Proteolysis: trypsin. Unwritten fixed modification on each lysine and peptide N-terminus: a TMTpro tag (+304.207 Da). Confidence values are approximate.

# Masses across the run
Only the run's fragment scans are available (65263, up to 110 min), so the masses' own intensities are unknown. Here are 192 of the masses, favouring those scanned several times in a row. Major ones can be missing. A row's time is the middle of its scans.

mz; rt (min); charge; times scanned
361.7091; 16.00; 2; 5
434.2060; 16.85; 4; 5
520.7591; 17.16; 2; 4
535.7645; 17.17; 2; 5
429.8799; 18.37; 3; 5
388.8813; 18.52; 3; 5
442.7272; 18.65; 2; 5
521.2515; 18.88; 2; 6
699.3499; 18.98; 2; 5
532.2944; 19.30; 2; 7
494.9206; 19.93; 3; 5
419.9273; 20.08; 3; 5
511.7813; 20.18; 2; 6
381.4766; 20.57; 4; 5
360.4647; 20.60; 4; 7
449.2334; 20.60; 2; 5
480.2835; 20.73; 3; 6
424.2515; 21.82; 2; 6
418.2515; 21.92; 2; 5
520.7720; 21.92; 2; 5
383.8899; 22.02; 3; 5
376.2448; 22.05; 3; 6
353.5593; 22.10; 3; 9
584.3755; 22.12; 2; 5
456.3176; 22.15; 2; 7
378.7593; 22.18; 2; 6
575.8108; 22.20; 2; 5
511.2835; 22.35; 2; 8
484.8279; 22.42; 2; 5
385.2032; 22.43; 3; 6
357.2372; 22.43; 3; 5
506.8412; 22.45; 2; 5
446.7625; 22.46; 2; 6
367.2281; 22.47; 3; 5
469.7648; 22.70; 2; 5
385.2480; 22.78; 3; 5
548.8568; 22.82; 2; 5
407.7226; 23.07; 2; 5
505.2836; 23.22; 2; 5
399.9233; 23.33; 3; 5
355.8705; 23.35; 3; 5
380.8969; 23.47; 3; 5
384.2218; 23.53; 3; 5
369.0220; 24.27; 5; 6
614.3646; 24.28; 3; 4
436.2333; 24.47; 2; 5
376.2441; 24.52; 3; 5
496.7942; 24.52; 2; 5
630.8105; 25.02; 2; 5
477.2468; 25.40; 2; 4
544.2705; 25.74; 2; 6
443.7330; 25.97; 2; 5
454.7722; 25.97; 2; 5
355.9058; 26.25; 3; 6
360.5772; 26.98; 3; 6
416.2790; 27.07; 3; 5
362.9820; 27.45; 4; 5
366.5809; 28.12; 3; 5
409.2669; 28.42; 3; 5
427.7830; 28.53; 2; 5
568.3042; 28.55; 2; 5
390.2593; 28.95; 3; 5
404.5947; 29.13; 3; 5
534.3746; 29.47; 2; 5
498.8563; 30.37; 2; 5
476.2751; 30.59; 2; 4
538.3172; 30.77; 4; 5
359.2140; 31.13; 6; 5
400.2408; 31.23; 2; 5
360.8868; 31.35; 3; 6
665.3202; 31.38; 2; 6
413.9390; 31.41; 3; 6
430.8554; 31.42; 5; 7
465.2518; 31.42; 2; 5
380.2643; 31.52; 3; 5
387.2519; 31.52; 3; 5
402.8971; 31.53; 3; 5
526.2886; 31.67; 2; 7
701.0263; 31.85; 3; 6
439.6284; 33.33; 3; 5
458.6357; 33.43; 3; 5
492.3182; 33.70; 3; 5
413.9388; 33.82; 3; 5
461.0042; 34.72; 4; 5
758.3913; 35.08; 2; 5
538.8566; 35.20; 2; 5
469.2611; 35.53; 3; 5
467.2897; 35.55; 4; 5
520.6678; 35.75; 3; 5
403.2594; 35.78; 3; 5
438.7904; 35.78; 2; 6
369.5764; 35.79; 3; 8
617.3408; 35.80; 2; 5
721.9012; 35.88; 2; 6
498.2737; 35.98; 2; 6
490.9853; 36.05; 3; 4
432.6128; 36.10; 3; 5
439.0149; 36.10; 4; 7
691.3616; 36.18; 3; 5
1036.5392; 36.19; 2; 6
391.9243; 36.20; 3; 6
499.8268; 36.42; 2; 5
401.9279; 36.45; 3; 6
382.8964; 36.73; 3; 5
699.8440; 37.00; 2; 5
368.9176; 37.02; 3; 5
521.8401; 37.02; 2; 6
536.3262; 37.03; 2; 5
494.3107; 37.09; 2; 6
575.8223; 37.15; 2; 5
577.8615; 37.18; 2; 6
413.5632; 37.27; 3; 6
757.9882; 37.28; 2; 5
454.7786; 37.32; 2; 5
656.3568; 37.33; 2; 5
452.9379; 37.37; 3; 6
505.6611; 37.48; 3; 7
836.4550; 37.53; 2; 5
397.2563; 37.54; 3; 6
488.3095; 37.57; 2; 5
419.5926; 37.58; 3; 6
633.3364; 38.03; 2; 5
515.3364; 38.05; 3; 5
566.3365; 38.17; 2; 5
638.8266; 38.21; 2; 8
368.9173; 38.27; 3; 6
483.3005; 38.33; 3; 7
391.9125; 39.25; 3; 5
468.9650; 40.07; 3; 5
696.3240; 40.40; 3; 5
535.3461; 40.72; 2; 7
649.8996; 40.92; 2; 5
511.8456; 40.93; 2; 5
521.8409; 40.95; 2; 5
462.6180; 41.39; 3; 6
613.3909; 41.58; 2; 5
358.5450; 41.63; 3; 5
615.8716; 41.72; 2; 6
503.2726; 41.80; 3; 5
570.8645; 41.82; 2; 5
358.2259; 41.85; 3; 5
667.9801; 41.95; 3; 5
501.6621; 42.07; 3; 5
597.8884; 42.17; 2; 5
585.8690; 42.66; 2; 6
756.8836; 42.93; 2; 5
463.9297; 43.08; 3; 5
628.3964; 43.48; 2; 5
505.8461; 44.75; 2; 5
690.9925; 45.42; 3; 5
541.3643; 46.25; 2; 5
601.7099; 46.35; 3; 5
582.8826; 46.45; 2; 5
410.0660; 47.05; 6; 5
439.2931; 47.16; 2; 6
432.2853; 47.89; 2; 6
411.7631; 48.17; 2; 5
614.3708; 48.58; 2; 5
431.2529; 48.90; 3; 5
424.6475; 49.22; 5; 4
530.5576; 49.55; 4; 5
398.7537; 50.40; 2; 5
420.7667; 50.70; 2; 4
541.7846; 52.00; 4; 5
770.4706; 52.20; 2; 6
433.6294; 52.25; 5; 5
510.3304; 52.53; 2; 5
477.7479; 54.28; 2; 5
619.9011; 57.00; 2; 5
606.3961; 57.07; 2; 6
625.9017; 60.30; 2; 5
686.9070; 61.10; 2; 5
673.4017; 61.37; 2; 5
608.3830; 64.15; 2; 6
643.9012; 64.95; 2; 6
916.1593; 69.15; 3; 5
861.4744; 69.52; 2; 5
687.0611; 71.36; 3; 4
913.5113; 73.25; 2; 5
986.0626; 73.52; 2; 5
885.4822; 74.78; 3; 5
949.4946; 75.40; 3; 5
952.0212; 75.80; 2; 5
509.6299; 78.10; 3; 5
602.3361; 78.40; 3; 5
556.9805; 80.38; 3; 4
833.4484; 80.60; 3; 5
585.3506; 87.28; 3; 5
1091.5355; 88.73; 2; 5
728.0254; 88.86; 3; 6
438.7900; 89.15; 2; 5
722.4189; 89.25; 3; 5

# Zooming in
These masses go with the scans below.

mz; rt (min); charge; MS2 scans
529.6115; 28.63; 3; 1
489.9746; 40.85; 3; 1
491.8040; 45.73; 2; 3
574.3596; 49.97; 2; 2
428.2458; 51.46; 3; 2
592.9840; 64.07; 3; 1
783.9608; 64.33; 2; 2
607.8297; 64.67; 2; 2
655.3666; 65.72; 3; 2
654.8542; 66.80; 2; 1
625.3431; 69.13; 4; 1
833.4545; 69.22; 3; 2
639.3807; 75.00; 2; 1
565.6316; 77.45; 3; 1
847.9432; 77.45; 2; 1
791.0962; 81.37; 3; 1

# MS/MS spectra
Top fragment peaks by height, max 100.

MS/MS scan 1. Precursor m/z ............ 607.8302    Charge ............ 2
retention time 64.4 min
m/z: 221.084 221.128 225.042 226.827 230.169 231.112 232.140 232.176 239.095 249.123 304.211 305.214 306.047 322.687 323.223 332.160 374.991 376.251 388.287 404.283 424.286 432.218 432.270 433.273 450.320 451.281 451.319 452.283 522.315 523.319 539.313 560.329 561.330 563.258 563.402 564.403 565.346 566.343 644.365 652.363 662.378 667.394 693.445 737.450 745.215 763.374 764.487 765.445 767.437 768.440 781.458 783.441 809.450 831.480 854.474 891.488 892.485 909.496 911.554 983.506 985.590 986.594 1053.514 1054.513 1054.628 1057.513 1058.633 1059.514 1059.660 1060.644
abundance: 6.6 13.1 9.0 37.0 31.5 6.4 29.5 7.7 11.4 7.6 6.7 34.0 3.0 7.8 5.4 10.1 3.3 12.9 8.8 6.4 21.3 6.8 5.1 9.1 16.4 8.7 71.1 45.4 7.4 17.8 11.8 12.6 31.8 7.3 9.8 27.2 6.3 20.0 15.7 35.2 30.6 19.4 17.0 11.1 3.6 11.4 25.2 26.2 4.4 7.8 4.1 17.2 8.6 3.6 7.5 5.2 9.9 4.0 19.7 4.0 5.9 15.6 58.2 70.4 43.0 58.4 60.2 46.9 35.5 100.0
Fragment ions:
y2	232.14
tag ion	305.21
a1	424.29
y4	432.22
b1	452.28
b2	539.31
y5	563.26
y7	763.37
b4	783.44
b5	854.47
b6	983.51
Best hit: FSIMAEGR
Estimated probability: 90%

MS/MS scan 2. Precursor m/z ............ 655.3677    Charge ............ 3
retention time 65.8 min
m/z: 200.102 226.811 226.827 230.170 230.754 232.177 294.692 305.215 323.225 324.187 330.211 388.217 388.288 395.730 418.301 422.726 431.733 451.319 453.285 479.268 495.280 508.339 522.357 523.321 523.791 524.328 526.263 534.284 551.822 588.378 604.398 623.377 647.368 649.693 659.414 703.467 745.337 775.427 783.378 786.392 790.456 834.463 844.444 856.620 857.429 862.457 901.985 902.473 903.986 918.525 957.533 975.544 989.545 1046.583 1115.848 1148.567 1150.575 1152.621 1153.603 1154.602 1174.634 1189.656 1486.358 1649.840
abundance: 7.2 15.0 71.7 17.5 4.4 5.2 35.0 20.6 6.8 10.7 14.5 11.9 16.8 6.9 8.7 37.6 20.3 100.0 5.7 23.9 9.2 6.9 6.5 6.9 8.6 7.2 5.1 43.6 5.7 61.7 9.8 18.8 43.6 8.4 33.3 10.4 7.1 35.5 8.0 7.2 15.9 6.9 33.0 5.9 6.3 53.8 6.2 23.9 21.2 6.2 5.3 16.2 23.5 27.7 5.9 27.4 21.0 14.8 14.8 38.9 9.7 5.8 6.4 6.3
Fragment ions:
int AQ	200.10
y2++	294.69
tag ion	305.22
y3++	330.21
y4++	395.73
y1	451.32
y6++	495.28
b2	534.28
y7++	551.82
y2	588.38
b3	647.37
prec-NH3+++	649.69
y3	659.41
b4	775.43
y4	790.46
a5	834.46
b5-H2O	844.44
b5	862.46
b6-H2O	957.53
b6	975.54
y6	989.55
b7	1046.58
b8	1174.63
Best hit: NDLQSIAQMAHK
Estimated probability: 99%

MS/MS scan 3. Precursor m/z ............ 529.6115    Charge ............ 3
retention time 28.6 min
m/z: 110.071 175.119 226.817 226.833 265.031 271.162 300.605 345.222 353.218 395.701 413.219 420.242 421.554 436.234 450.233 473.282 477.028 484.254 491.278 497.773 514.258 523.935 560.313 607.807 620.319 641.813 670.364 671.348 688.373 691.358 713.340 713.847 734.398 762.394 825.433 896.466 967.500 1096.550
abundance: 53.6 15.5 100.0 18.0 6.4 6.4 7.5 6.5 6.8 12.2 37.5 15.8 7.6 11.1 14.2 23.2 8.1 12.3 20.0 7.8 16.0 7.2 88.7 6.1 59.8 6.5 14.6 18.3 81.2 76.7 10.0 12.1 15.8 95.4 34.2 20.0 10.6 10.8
Fragment ions:
imm(H)	110.07
y1	175.12
y3	345.22
y8++	413.22
b1	420.24
b6++	450.23
y5	473.28
y10++	484.25
b2	491.28
b7++	514.26
prec-NH3+++	523.94
y6	560.31
b3	620.32
y7-H2O	670.36
y7-NH3	671.35
y7	688.37
b4	691.36
a5	734.40
b5	762.39
y8	825.43
y9	896.47
y10	967.50
y11	1096.55
Best hit: DAEAAHQSGAGLR
Estimated probability: 99%

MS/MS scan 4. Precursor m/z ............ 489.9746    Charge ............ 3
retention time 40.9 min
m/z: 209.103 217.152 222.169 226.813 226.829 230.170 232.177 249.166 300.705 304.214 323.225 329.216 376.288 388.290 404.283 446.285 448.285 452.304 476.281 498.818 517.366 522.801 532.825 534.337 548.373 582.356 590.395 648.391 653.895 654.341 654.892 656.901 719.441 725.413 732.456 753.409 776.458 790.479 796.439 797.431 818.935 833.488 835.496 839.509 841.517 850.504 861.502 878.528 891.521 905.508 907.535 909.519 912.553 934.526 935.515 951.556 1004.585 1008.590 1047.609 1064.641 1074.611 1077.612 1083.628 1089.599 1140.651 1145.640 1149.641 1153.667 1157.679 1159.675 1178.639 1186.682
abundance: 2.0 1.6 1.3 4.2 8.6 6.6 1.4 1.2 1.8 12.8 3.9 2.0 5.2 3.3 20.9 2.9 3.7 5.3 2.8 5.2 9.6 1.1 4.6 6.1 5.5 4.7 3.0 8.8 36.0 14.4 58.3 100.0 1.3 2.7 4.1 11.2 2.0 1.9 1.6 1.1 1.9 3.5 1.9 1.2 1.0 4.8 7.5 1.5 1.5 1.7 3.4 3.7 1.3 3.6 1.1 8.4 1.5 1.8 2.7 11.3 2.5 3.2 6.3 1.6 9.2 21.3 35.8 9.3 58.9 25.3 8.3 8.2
Fragment ions:
y2++	304.21
a1	376.29
b1	404.28
y6++	476.28
b2	517.37
y7++	532.83
y2-NH3	590.40
y3-NH3	719.44
b5	732.46
y4-NH3	776.46
y5-NH3	833.49
y5	850.50
b6	861.50
y6-NH3	934.53
y6	951.56
y7-NH3	1047.61
y7	1064.64
Best hit: VITGGEKR
Estimated probability: 95%

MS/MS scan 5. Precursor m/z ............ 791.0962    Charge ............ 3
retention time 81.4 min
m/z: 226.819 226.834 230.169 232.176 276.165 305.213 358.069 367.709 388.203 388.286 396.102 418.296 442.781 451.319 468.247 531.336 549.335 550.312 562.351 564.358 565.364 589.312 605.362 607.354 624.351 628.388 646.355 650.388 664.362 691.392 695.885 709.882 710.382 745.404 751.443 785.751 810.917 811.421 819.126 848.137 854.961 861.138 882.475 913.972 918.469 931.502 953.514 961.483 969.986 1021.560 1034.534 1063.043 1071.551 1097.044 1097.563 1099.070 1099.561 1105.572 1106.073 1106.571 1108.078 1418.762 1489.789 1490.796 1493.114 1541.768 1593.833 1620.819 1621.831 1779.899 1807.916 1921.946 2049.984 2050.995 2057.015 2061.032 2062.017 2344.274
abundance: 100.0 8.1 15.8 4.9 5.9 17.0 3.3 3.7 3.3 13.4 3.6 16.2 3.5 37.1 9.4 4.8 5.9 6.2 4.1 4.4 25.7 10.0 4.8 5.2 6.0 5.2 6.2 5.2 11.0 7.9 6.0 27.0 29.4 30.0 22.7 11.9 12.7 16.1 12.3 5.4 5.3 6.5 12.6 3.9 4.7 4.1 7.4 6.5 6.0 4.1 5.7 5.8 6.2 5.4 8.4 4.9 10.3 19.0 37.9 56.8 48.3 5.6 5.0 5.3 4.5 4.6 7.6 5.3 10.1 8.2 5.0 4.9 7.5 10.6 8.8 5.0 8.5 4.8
Fragment ions:
tag ion	305.21
y3-NH3++	367.71
b1	418.30
y1	451.32
b5++	468.25
b2	549.34
y2	565.36
b7++	589.31
b3-H2O	646.36
b3	664.36
b9++	709.88
y9-NH3++	710.38
b10++	745.40
y3	751.44
b11++	810.92
b11++ 13C	811.42
y4	882.48
b5-NH3	918.47
y5	953.51
b9	1418.76
b10	1489.79
b10 13C	1490.80
b11	1620.82
b11 13C	1621.83
Best hit: IMDRDLELQAMWNK
Estimated probability: 99%

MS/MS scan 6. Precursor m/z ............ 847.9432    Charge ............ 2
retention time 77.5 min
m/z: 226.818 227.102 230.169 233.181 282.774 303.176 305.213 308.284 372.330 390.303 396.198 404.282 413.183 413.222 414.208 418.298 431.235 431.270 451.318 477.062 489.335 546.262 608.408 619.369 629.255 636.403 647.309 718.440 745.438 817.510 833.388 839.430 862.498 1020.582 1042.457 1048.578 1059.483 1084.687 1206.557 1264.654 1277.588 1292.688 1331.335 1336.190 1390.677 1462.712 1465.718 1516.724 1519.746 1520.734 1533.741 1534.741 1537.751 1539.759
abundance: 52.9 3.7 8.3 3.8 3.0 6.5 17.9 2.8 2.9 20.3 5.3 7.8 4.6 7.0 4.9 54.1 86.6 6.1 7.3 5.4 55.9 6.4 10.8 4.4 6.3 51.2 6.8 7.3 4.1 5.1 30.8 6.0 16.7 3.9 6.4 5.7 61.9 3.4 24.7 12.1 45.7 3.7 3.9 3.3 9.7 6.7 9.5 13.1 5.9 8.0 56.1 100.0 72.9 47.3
Fragment ions:
int PE	227.10
y2	303.18
tag ion	305.21
a1	390.30
int PEW	413.18
y3-H2O	413.22
y3-NH3	414.21
b1	418.30
y3	431.24
b2	489.34
y4	546.26
a3	608.41
int PEWTD	629.26
b3	636.40
y5	647.31
y6	833.39
prec-NH3++	839.43
b5	862.50
a6	1020.58
y8-NH3	1042.46
b6	1048.58
y8	1059.48
y9	1206.56
b8	1264.65
y10	1277.59
Best hit: LAFPEWTDQQR
Estimated probability: 99%

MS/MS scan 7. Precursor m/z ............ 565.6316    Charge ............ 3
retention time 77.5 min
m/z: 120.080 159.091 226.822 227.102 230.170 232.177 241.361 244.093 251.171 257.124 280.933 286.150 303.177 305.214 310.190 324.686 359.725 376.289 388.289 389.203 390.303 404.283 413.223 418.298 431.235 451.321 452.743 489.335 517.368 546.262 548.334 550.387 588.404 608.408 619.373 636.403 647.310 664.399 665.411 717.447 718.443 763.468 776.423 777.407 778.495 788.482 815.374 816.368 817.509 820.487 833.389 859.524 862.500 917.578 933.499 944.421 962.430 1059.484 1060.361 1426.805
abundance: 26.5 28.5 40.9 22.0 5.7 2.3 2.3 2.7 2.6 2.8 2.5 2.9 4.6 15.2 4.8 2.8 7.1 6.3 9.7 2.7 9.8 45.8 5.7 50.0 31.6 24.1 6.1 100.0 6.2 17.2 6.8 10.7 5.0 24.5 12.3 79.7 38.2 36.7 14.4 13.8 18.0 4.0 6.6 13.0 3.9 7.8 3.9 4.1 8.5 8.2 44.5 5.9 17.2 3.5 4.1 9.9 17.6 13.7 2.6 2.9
Same neutral mass as scan 6, at another charge and at about the same time. Shared peaks include scan 6's b3, b5, y2, y3, y4, y5, y6 and y8.
Fragment ions:
imm(F)	120.08
imm(W)	159.09
int PE	227.10
int DQ	244.09
int QQ	257.12
y2-NH3	286.15
y2	303.18
tag ion	305.21
a1	390.30
y3-H2O	413.22
b1	418.30
y3	431.24
b2	489.34
y4	546.26
a3	608.41
b3	636.40
y5	647.31
y6-H2O	815.37
y6-NH3	816.37
y6	833.39
b5	862.50
y7-H2O	944.42
y7	962.43
y8	1059.48
Best hit: LAFPEWTDQQR
Estimated probability: 99%
Likely co-fragmented peptide: QSVVVVLDVK, charge 3, m/z 565.36; its peaks: y1 451.32, y2 550.39, b3 619.37, y3 665.41, b4 718.44, y4 778.50, b5 817.51

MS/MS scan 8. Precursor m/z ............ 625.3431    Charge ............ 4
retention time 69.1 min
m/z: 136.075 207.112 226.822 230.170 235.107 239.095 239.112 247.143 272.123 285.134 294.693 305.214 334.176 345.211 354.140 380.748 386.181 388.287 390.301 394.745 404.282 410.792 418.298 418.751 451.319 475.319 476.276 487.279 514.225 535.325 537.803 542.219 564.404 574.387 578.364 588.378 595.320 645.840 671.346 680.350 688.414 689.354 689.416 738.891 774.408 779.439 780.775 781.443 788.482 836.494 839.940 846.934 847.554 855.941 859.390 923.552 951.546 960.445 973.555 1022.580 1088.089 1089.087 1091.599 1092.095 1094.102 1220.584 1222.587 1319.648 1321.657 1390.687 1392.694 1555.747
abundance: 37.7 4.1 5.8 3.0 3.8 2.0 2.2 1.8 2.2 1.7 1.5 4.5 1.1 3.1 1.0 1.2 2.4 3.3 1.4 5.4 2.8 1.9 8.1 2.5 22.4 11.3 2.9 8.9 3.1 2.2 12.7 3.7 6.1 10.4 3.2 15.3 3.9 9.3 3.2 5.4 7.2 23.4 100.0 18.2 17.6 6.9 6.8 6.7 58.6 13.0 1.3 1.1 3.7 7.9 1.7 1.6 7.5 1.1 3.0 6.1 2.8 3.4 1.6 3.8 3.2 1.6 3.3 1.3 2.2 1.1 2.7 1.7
Fragment ions:
imm(Y)	136.08
int YA-CO	207.11
int YA	235.11
int TH	239.11
int GVD	272.12
int HF	285.13
y2++	294.69
tag ion	305.21
int VYA	334.18
int DTH	354.14
int THF	386.18
a1	390.30
b1	418.30
y4++	418.75
y1	451.32
b2	475.32
y5++	487.28
y6++	537.80
b3	574.39
y2	588.38
y7++	595.32
y8++	645.84
y9-H2O++	680.35
y9++	689.35
b4	689.42
y10++	738.89
y11++	774.41
b5	788.48
y4	836.49
y12-H2O++	846.93
y12++	855.94
a6	923.55
b6	951.55
y5	973.56
b7	1022.58
Best hit: LGVDVYAVSTDTHFTHK
Estimated probability: 95%

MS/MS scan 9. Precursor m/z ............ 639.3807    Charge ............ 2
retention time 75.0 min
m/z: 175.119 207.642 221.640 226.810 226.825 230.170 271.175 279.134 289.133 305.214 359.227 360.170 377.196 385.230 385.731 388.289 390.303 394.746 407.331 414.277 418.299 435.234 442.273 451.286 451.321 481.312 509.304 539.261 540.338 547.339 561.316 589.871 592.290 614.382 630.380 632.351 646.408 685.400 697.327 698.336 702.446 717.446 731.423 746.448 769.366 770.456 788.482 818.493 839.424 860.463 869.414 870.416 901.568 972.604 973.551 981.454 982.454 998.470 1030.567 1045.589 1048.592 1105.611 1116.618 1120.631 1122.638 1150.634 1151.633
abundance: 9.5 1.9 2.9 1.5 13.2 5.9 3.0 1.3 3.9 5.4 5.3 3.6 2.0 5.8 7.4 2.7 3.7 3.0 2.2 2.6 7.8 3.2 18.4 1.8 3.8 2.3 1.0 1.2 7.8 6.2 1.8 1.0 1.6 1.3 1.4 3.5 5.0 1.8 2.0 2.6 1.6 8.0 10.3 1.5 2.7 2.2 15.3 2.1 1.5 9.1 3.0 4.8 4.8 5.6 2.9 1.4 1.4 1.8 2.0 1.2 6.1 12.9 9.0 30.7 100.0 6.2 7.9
Fragment ions:
y1	175.12
y2-NH3	289.13
tag ion	305.21
y3-NH3	360.17
y3	377.20
a1	390.30
b1	418.30
b2	547.34
y5	561.32
prec-H2O++	630.38
y6	632.35
b3	646.41
b4	717.45
y7	731.42
b5	788.48
y8	860.46
b6	901.57
b7	972.60
Best hit: IEVAALAMR
Estimated probability: 99%

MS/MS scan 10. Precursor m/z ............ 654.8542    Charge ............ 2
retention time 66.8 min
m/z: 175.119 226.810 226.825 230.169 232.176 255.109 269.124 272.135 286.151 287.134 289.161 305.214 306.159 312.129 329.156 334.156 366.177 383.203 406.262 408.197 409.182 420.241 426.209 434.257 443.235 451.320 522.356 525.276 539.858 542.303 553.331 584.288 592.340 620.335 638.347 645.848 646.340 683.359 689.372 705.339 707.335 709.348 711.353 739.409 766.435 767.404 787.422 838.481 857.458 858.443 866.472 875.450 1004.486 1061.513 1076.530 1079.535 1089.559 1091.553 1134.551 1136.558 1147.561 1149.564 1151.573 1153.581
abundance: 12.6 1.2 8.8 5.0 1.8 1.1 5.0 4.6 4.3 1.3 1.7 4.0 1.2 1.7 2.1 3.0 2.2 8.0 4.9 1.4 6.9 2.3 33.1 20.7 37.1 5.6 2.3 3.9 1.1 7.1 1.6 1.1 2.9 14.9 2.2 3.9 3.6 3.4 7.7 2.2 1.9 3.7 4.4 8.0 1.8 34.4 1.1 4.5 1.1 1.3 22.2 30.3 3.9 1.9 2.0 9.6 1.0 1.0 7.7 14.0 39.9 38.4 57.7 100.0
Fragment ions:
y1	175.12
int PGN	269.12
y2-NH3	272.14
y2	289.16
tag ion	305.21
int WF-CO	306.16
y3-NH3	329.16
int WF	334.16
a1	406.26
y4-NH3	426.21
b1	434.26
y4	443.24
y5-NH3	525.28
y5	542.30
a2	592.34
b2	620.34
prec-H2O++	645.85
prec-NH3++	646.34
y6	689.37
a3	739.41
b3	767.40
a4	838.48
b4	866.47
y7	875.45
Best hit: EWFVPGNR
Estimated probability: 99%

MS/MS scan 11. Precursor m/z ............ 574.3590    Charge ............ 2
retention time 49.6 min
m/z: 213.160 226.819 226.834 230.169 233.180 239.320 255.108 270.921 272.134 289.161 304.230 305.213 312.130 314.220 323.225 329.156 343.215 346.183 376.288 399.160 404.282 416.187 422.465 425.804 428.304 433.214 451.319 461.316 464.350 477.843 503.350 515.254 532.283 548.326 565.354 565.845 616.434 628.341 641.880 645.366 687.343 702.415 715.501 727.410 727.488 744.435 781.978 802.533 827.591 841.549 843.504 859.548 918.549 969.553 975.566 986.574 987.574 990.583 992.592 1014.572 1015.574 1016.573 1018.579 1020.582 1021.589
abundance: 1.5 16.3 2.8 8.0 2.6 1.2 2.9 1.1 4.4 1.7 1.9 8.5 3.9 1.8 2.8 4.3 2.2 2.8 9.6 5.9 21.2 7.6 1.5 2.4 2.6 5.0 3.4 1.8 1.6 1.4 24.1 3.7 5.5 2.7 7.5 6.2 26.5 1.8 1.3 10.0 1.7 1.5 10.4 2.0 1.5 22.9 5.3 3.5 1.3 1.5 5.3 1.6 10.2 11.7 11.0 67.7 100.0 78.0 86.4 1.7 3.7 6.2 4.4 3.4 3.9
Fragment ions:
y2-NH3	272.13
y2	289.16
tag ion	305.21
y3-NH3	329.16
y3	346.18
a1	376.29
b1	404.28
y4-NH3	416.19
y4	433.21
b2	503.35
y5-NH3	515.25
y5	532.28
prec-H2O++	565.35
prec-NH3++	565.85
b3	616.43
y6-NH3	628.34
y6	645.37
b4	715.50
y7-NH3	727.41
y7	744.44
b5	802.53
b6-H2O	841.55
b6	859.55
Best hit: VVIVSGNR
Estimated probability: 99%

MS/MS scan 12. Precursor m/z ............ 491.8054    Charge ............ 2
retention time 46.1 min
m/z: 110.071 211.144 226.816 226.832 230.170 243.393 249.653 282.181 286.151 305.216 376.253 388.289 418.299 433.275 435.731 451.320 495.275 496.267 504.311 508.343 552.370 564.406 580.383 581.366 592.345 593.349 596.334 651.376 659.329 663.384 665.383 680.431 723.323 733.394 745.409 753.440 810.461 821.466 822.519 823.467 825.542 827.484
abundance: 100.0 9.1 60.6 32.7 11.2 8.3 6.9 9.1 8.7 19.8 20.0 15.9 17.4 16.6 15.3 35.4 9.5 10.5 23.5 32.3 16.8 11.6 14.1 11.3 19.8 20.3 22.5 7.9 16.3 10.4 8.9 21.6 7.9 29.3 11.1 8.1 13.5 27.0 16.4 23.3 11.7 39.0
Fragment ions: -
Best hit: no confident match

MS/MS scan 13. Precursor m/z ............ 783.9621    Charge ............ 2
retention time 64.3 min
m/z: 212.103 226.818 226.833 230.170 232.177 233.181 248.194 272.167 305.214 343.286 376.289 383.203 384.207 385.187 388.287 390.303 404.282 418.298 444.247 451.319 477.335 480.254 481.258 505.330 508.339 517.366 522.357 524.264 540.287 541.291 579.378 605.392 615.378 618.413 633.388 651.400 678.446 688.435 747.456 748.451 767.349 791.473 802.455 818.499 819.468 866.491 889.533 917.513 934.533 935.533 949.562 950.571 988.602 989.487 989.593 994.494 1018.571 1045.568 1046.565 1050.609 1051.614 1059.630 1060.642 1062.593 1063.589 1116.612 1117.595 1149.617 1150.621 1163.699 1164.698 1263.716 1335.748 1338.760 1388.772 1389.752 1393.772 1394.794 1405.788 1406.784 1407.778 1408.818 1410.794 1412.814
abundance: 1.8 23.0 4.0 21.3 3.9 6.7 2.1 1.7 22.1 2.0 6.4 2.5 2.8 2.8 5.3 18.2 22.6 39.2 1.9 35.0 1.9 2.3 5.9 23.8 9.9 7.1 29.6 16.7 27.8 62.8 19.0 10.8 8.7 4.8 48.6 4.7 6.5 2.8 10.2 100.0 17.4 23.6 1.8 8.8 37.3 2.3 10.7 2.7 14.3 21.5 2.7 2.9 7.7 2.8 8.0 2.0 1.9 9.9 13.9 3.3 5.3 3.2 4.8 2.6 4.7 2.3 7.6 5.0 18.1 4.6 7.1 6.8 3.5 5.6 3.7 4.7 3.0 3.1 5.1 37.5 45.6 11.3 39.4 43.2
Fragment ions:
tag ion	305.21
a1	390.30
b1	418.30
y1	451.32
a2	477.34
b2	505.33
y2	522.36
a3	605.39
b3-H2O	615.38
b3	633.39
y3	651.40
y4	748.45
a4	791.47
b4	819.47
y5-NH3	917.51
y5	934.53
b6	1045.57
y6	1062.59
b7	1116.61
y7	1149.62
Best hit: LSQWPEAK
Estimated probability: 99%
Likely co-fragmented peptide: VLTEAAVAGK, charge 2, m/z 783.99; its peaks: y2 508.34, b2 517.37, y3 579.38, b3 618.41, y4 678.45, b4 747.46, b5 818.50, b6 889.53, y7 949.56, b7 988.60, y8 1050.61, b8 1059.63, y9 1163.70

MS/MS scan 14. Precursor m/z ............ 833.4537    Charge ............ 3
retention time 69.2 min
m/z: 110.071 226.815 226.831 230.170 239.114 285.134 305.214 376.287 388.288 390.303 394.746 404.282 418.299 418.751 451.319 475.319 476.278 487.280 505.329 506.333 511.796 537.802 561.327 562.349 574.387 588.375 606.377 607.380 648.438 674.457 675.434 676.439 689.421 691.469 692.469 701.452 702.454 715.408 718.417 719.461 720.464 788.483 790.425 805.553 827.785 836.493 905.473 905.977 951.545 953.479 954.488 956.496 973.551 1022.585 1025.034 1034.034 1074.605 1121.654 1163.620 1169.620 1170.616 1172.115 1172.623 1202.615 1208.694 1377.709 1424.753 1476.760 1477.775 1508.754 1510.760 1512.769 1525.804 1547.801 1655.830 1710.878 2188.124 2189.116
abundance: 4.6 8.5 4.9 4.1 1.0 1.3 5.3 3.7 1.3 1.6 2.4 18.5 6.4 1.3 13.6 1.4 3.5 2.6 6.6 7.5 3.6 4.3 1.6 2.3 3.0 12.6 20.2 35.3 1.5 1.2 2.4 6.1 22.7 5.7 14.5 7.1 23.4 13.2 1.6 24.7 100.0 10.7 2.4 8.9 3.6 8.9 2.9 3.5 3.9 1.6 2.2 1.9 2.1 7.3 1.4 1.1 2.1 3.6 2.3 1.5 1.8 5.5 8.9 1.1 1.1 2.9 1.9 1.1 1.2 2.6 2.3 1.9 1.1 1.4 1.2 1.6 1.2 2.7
The same neutral mass as scan 8, at another charge and at about the same time. Shared peaks include scan 8's b7, y1, y2, y4, y4++, y5, y5++ and y6++.
Fragment ions:
imm(H)	110.07
tag ion	305.21
a1	390.30
b1	418.30
y4++	418.75
y1	451.32
b2	475.32
y5++	487.28
y6++	537.80
b3	574.39
y2	588.38
b4	689.42
b5	788.48
prec-NH3+++	827.79
y4	836.49
b14++	905.47
b14++ 13C	905.98
b6	951.55
y14-NH3++	954.49
y5	973.55
b7	1022.59
y6	1074.61
b8	1121.65
b9	1208.69
y9	1377.71
b11	1424.75
y10	1476.76
y10 13C	1477.78
b12	1525.80
y11	1547.80
y12	1710.88
Best hit: LGVDVYAVSTDTHFTHK
Estimated probability: 99%

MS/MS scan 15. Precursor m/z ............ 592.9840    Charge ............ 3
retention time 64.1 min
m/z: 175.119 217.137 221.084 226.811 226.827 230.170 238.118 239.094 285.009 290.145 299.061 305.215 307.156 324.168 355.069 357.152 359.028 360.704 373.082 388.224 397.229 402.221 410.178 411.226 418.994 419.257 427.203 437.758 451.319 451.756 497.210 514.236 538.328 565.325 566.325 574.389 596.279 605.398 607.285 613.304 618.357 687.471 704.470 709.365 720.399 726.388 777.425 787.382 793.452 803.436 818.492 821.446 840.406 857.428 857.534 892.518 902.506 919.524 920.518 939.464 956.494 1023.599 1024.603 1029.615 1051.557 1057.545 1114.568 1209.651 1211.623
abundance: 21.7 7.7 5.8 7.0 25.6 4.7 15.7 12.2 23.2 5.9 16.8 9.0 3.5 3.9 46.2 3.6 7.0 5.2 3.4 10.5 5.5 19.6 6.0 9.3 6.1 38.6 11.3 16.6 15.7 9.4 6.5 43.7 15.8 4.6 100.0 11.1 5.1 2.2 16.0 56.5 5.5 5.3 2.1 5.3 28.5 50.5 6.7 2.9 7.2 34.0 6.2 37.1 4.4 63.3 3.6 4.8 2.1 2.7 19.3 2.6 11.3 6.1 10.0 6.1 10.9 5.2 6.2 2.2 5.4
Fragment ions:
y1	175.12
y2	290.15
tag ion	305.22
y5++	307.16
int VSH	324.17
y3-NH3	410.18
b1	419.26
y3	427.20
y4-NH3	497.21
y4	514.24
a2	538.33
b2	566.33
y5-NH3	596.28
y5	613.30
y6-NH3	709.37
b4	720.40
y6	726.39
a5	793.45
b5-H2O	803.44
b5	821.45
y7-NH3	840.41
y7	857.43
a6	892.52
b6-H2O	902.51
b6	920.52
y8-NH3	939.46
y8	956.49
b7	1051.56
y9	1057.55
y10	1114.57
y11	1211.62
Best hit: NFPGTVMIVSHDR
Estimated probability: 75%
Next best: NFPGTVMLVSHDR, 20%

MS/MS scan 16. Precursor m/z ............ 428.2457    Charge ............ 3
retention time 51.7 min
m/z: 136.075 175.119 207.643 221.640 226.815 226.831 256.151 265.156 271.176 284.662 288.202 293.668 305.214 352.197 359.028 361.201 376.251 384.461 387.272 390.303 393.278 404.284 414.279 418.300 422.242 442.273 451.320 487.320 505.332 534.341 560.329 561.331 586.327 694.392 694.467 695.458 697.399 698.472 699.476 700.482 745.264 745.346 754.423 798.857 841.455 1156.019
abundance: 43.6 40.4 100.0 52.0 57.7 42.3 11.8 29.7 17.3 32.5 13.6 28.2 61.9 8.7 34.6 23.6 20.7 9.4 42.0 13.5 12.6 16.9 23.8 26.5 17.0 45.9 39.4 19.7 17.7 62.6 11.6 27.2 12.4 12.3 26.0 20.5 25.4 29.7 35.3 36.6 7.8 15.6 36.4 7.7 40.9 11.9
Fragment ions:
imm(Y)	136.08
y1	175.12
b1++	221.64
b2-H2O++	256.15
b2++	265.16
y2-NH3	271.18
b3-H2O++	284.66
y2	288.20
b3++	293.67
tag ion	305.21
y3	387.27
a1	414.28
prec-H2O+++	422.24
b1	442.27
y4	534.34
b3	586.33
y5	697.40
y6	754.42
y7	841.46
Best hit: HSGYFVIR
Estimated probability: 99%

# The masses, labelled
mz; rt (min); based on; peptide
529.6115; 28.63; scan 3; DAEAAHQSGAGLR
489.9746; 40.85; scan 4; VITGGEKR
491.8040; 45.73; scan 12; unlabelled
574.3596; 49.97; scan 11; VVIVSGNR
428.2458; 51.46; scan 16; HSGYFVIR
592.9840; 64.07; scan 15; NFPGTVMIVSHDR (I or L uncertain)
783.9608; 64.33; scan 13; LSQWPEAK
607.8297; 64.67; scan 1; FSIMAEGR
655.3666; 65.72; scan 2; NDLQSIAQMAHK
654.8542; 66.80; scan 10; EWFVPGNR
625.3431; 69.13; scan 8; LGVDVYAVSTDTHFTHK
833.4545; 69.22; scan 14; LGVDVYAVSTDTHFTHK
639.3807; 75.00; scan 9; IEVAALAMR
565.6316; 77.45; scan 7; LAFPEWTDQQR
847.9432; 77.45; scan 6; LAFPEWTDQQR
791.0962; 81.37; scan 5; IMDRDLELQAMWNK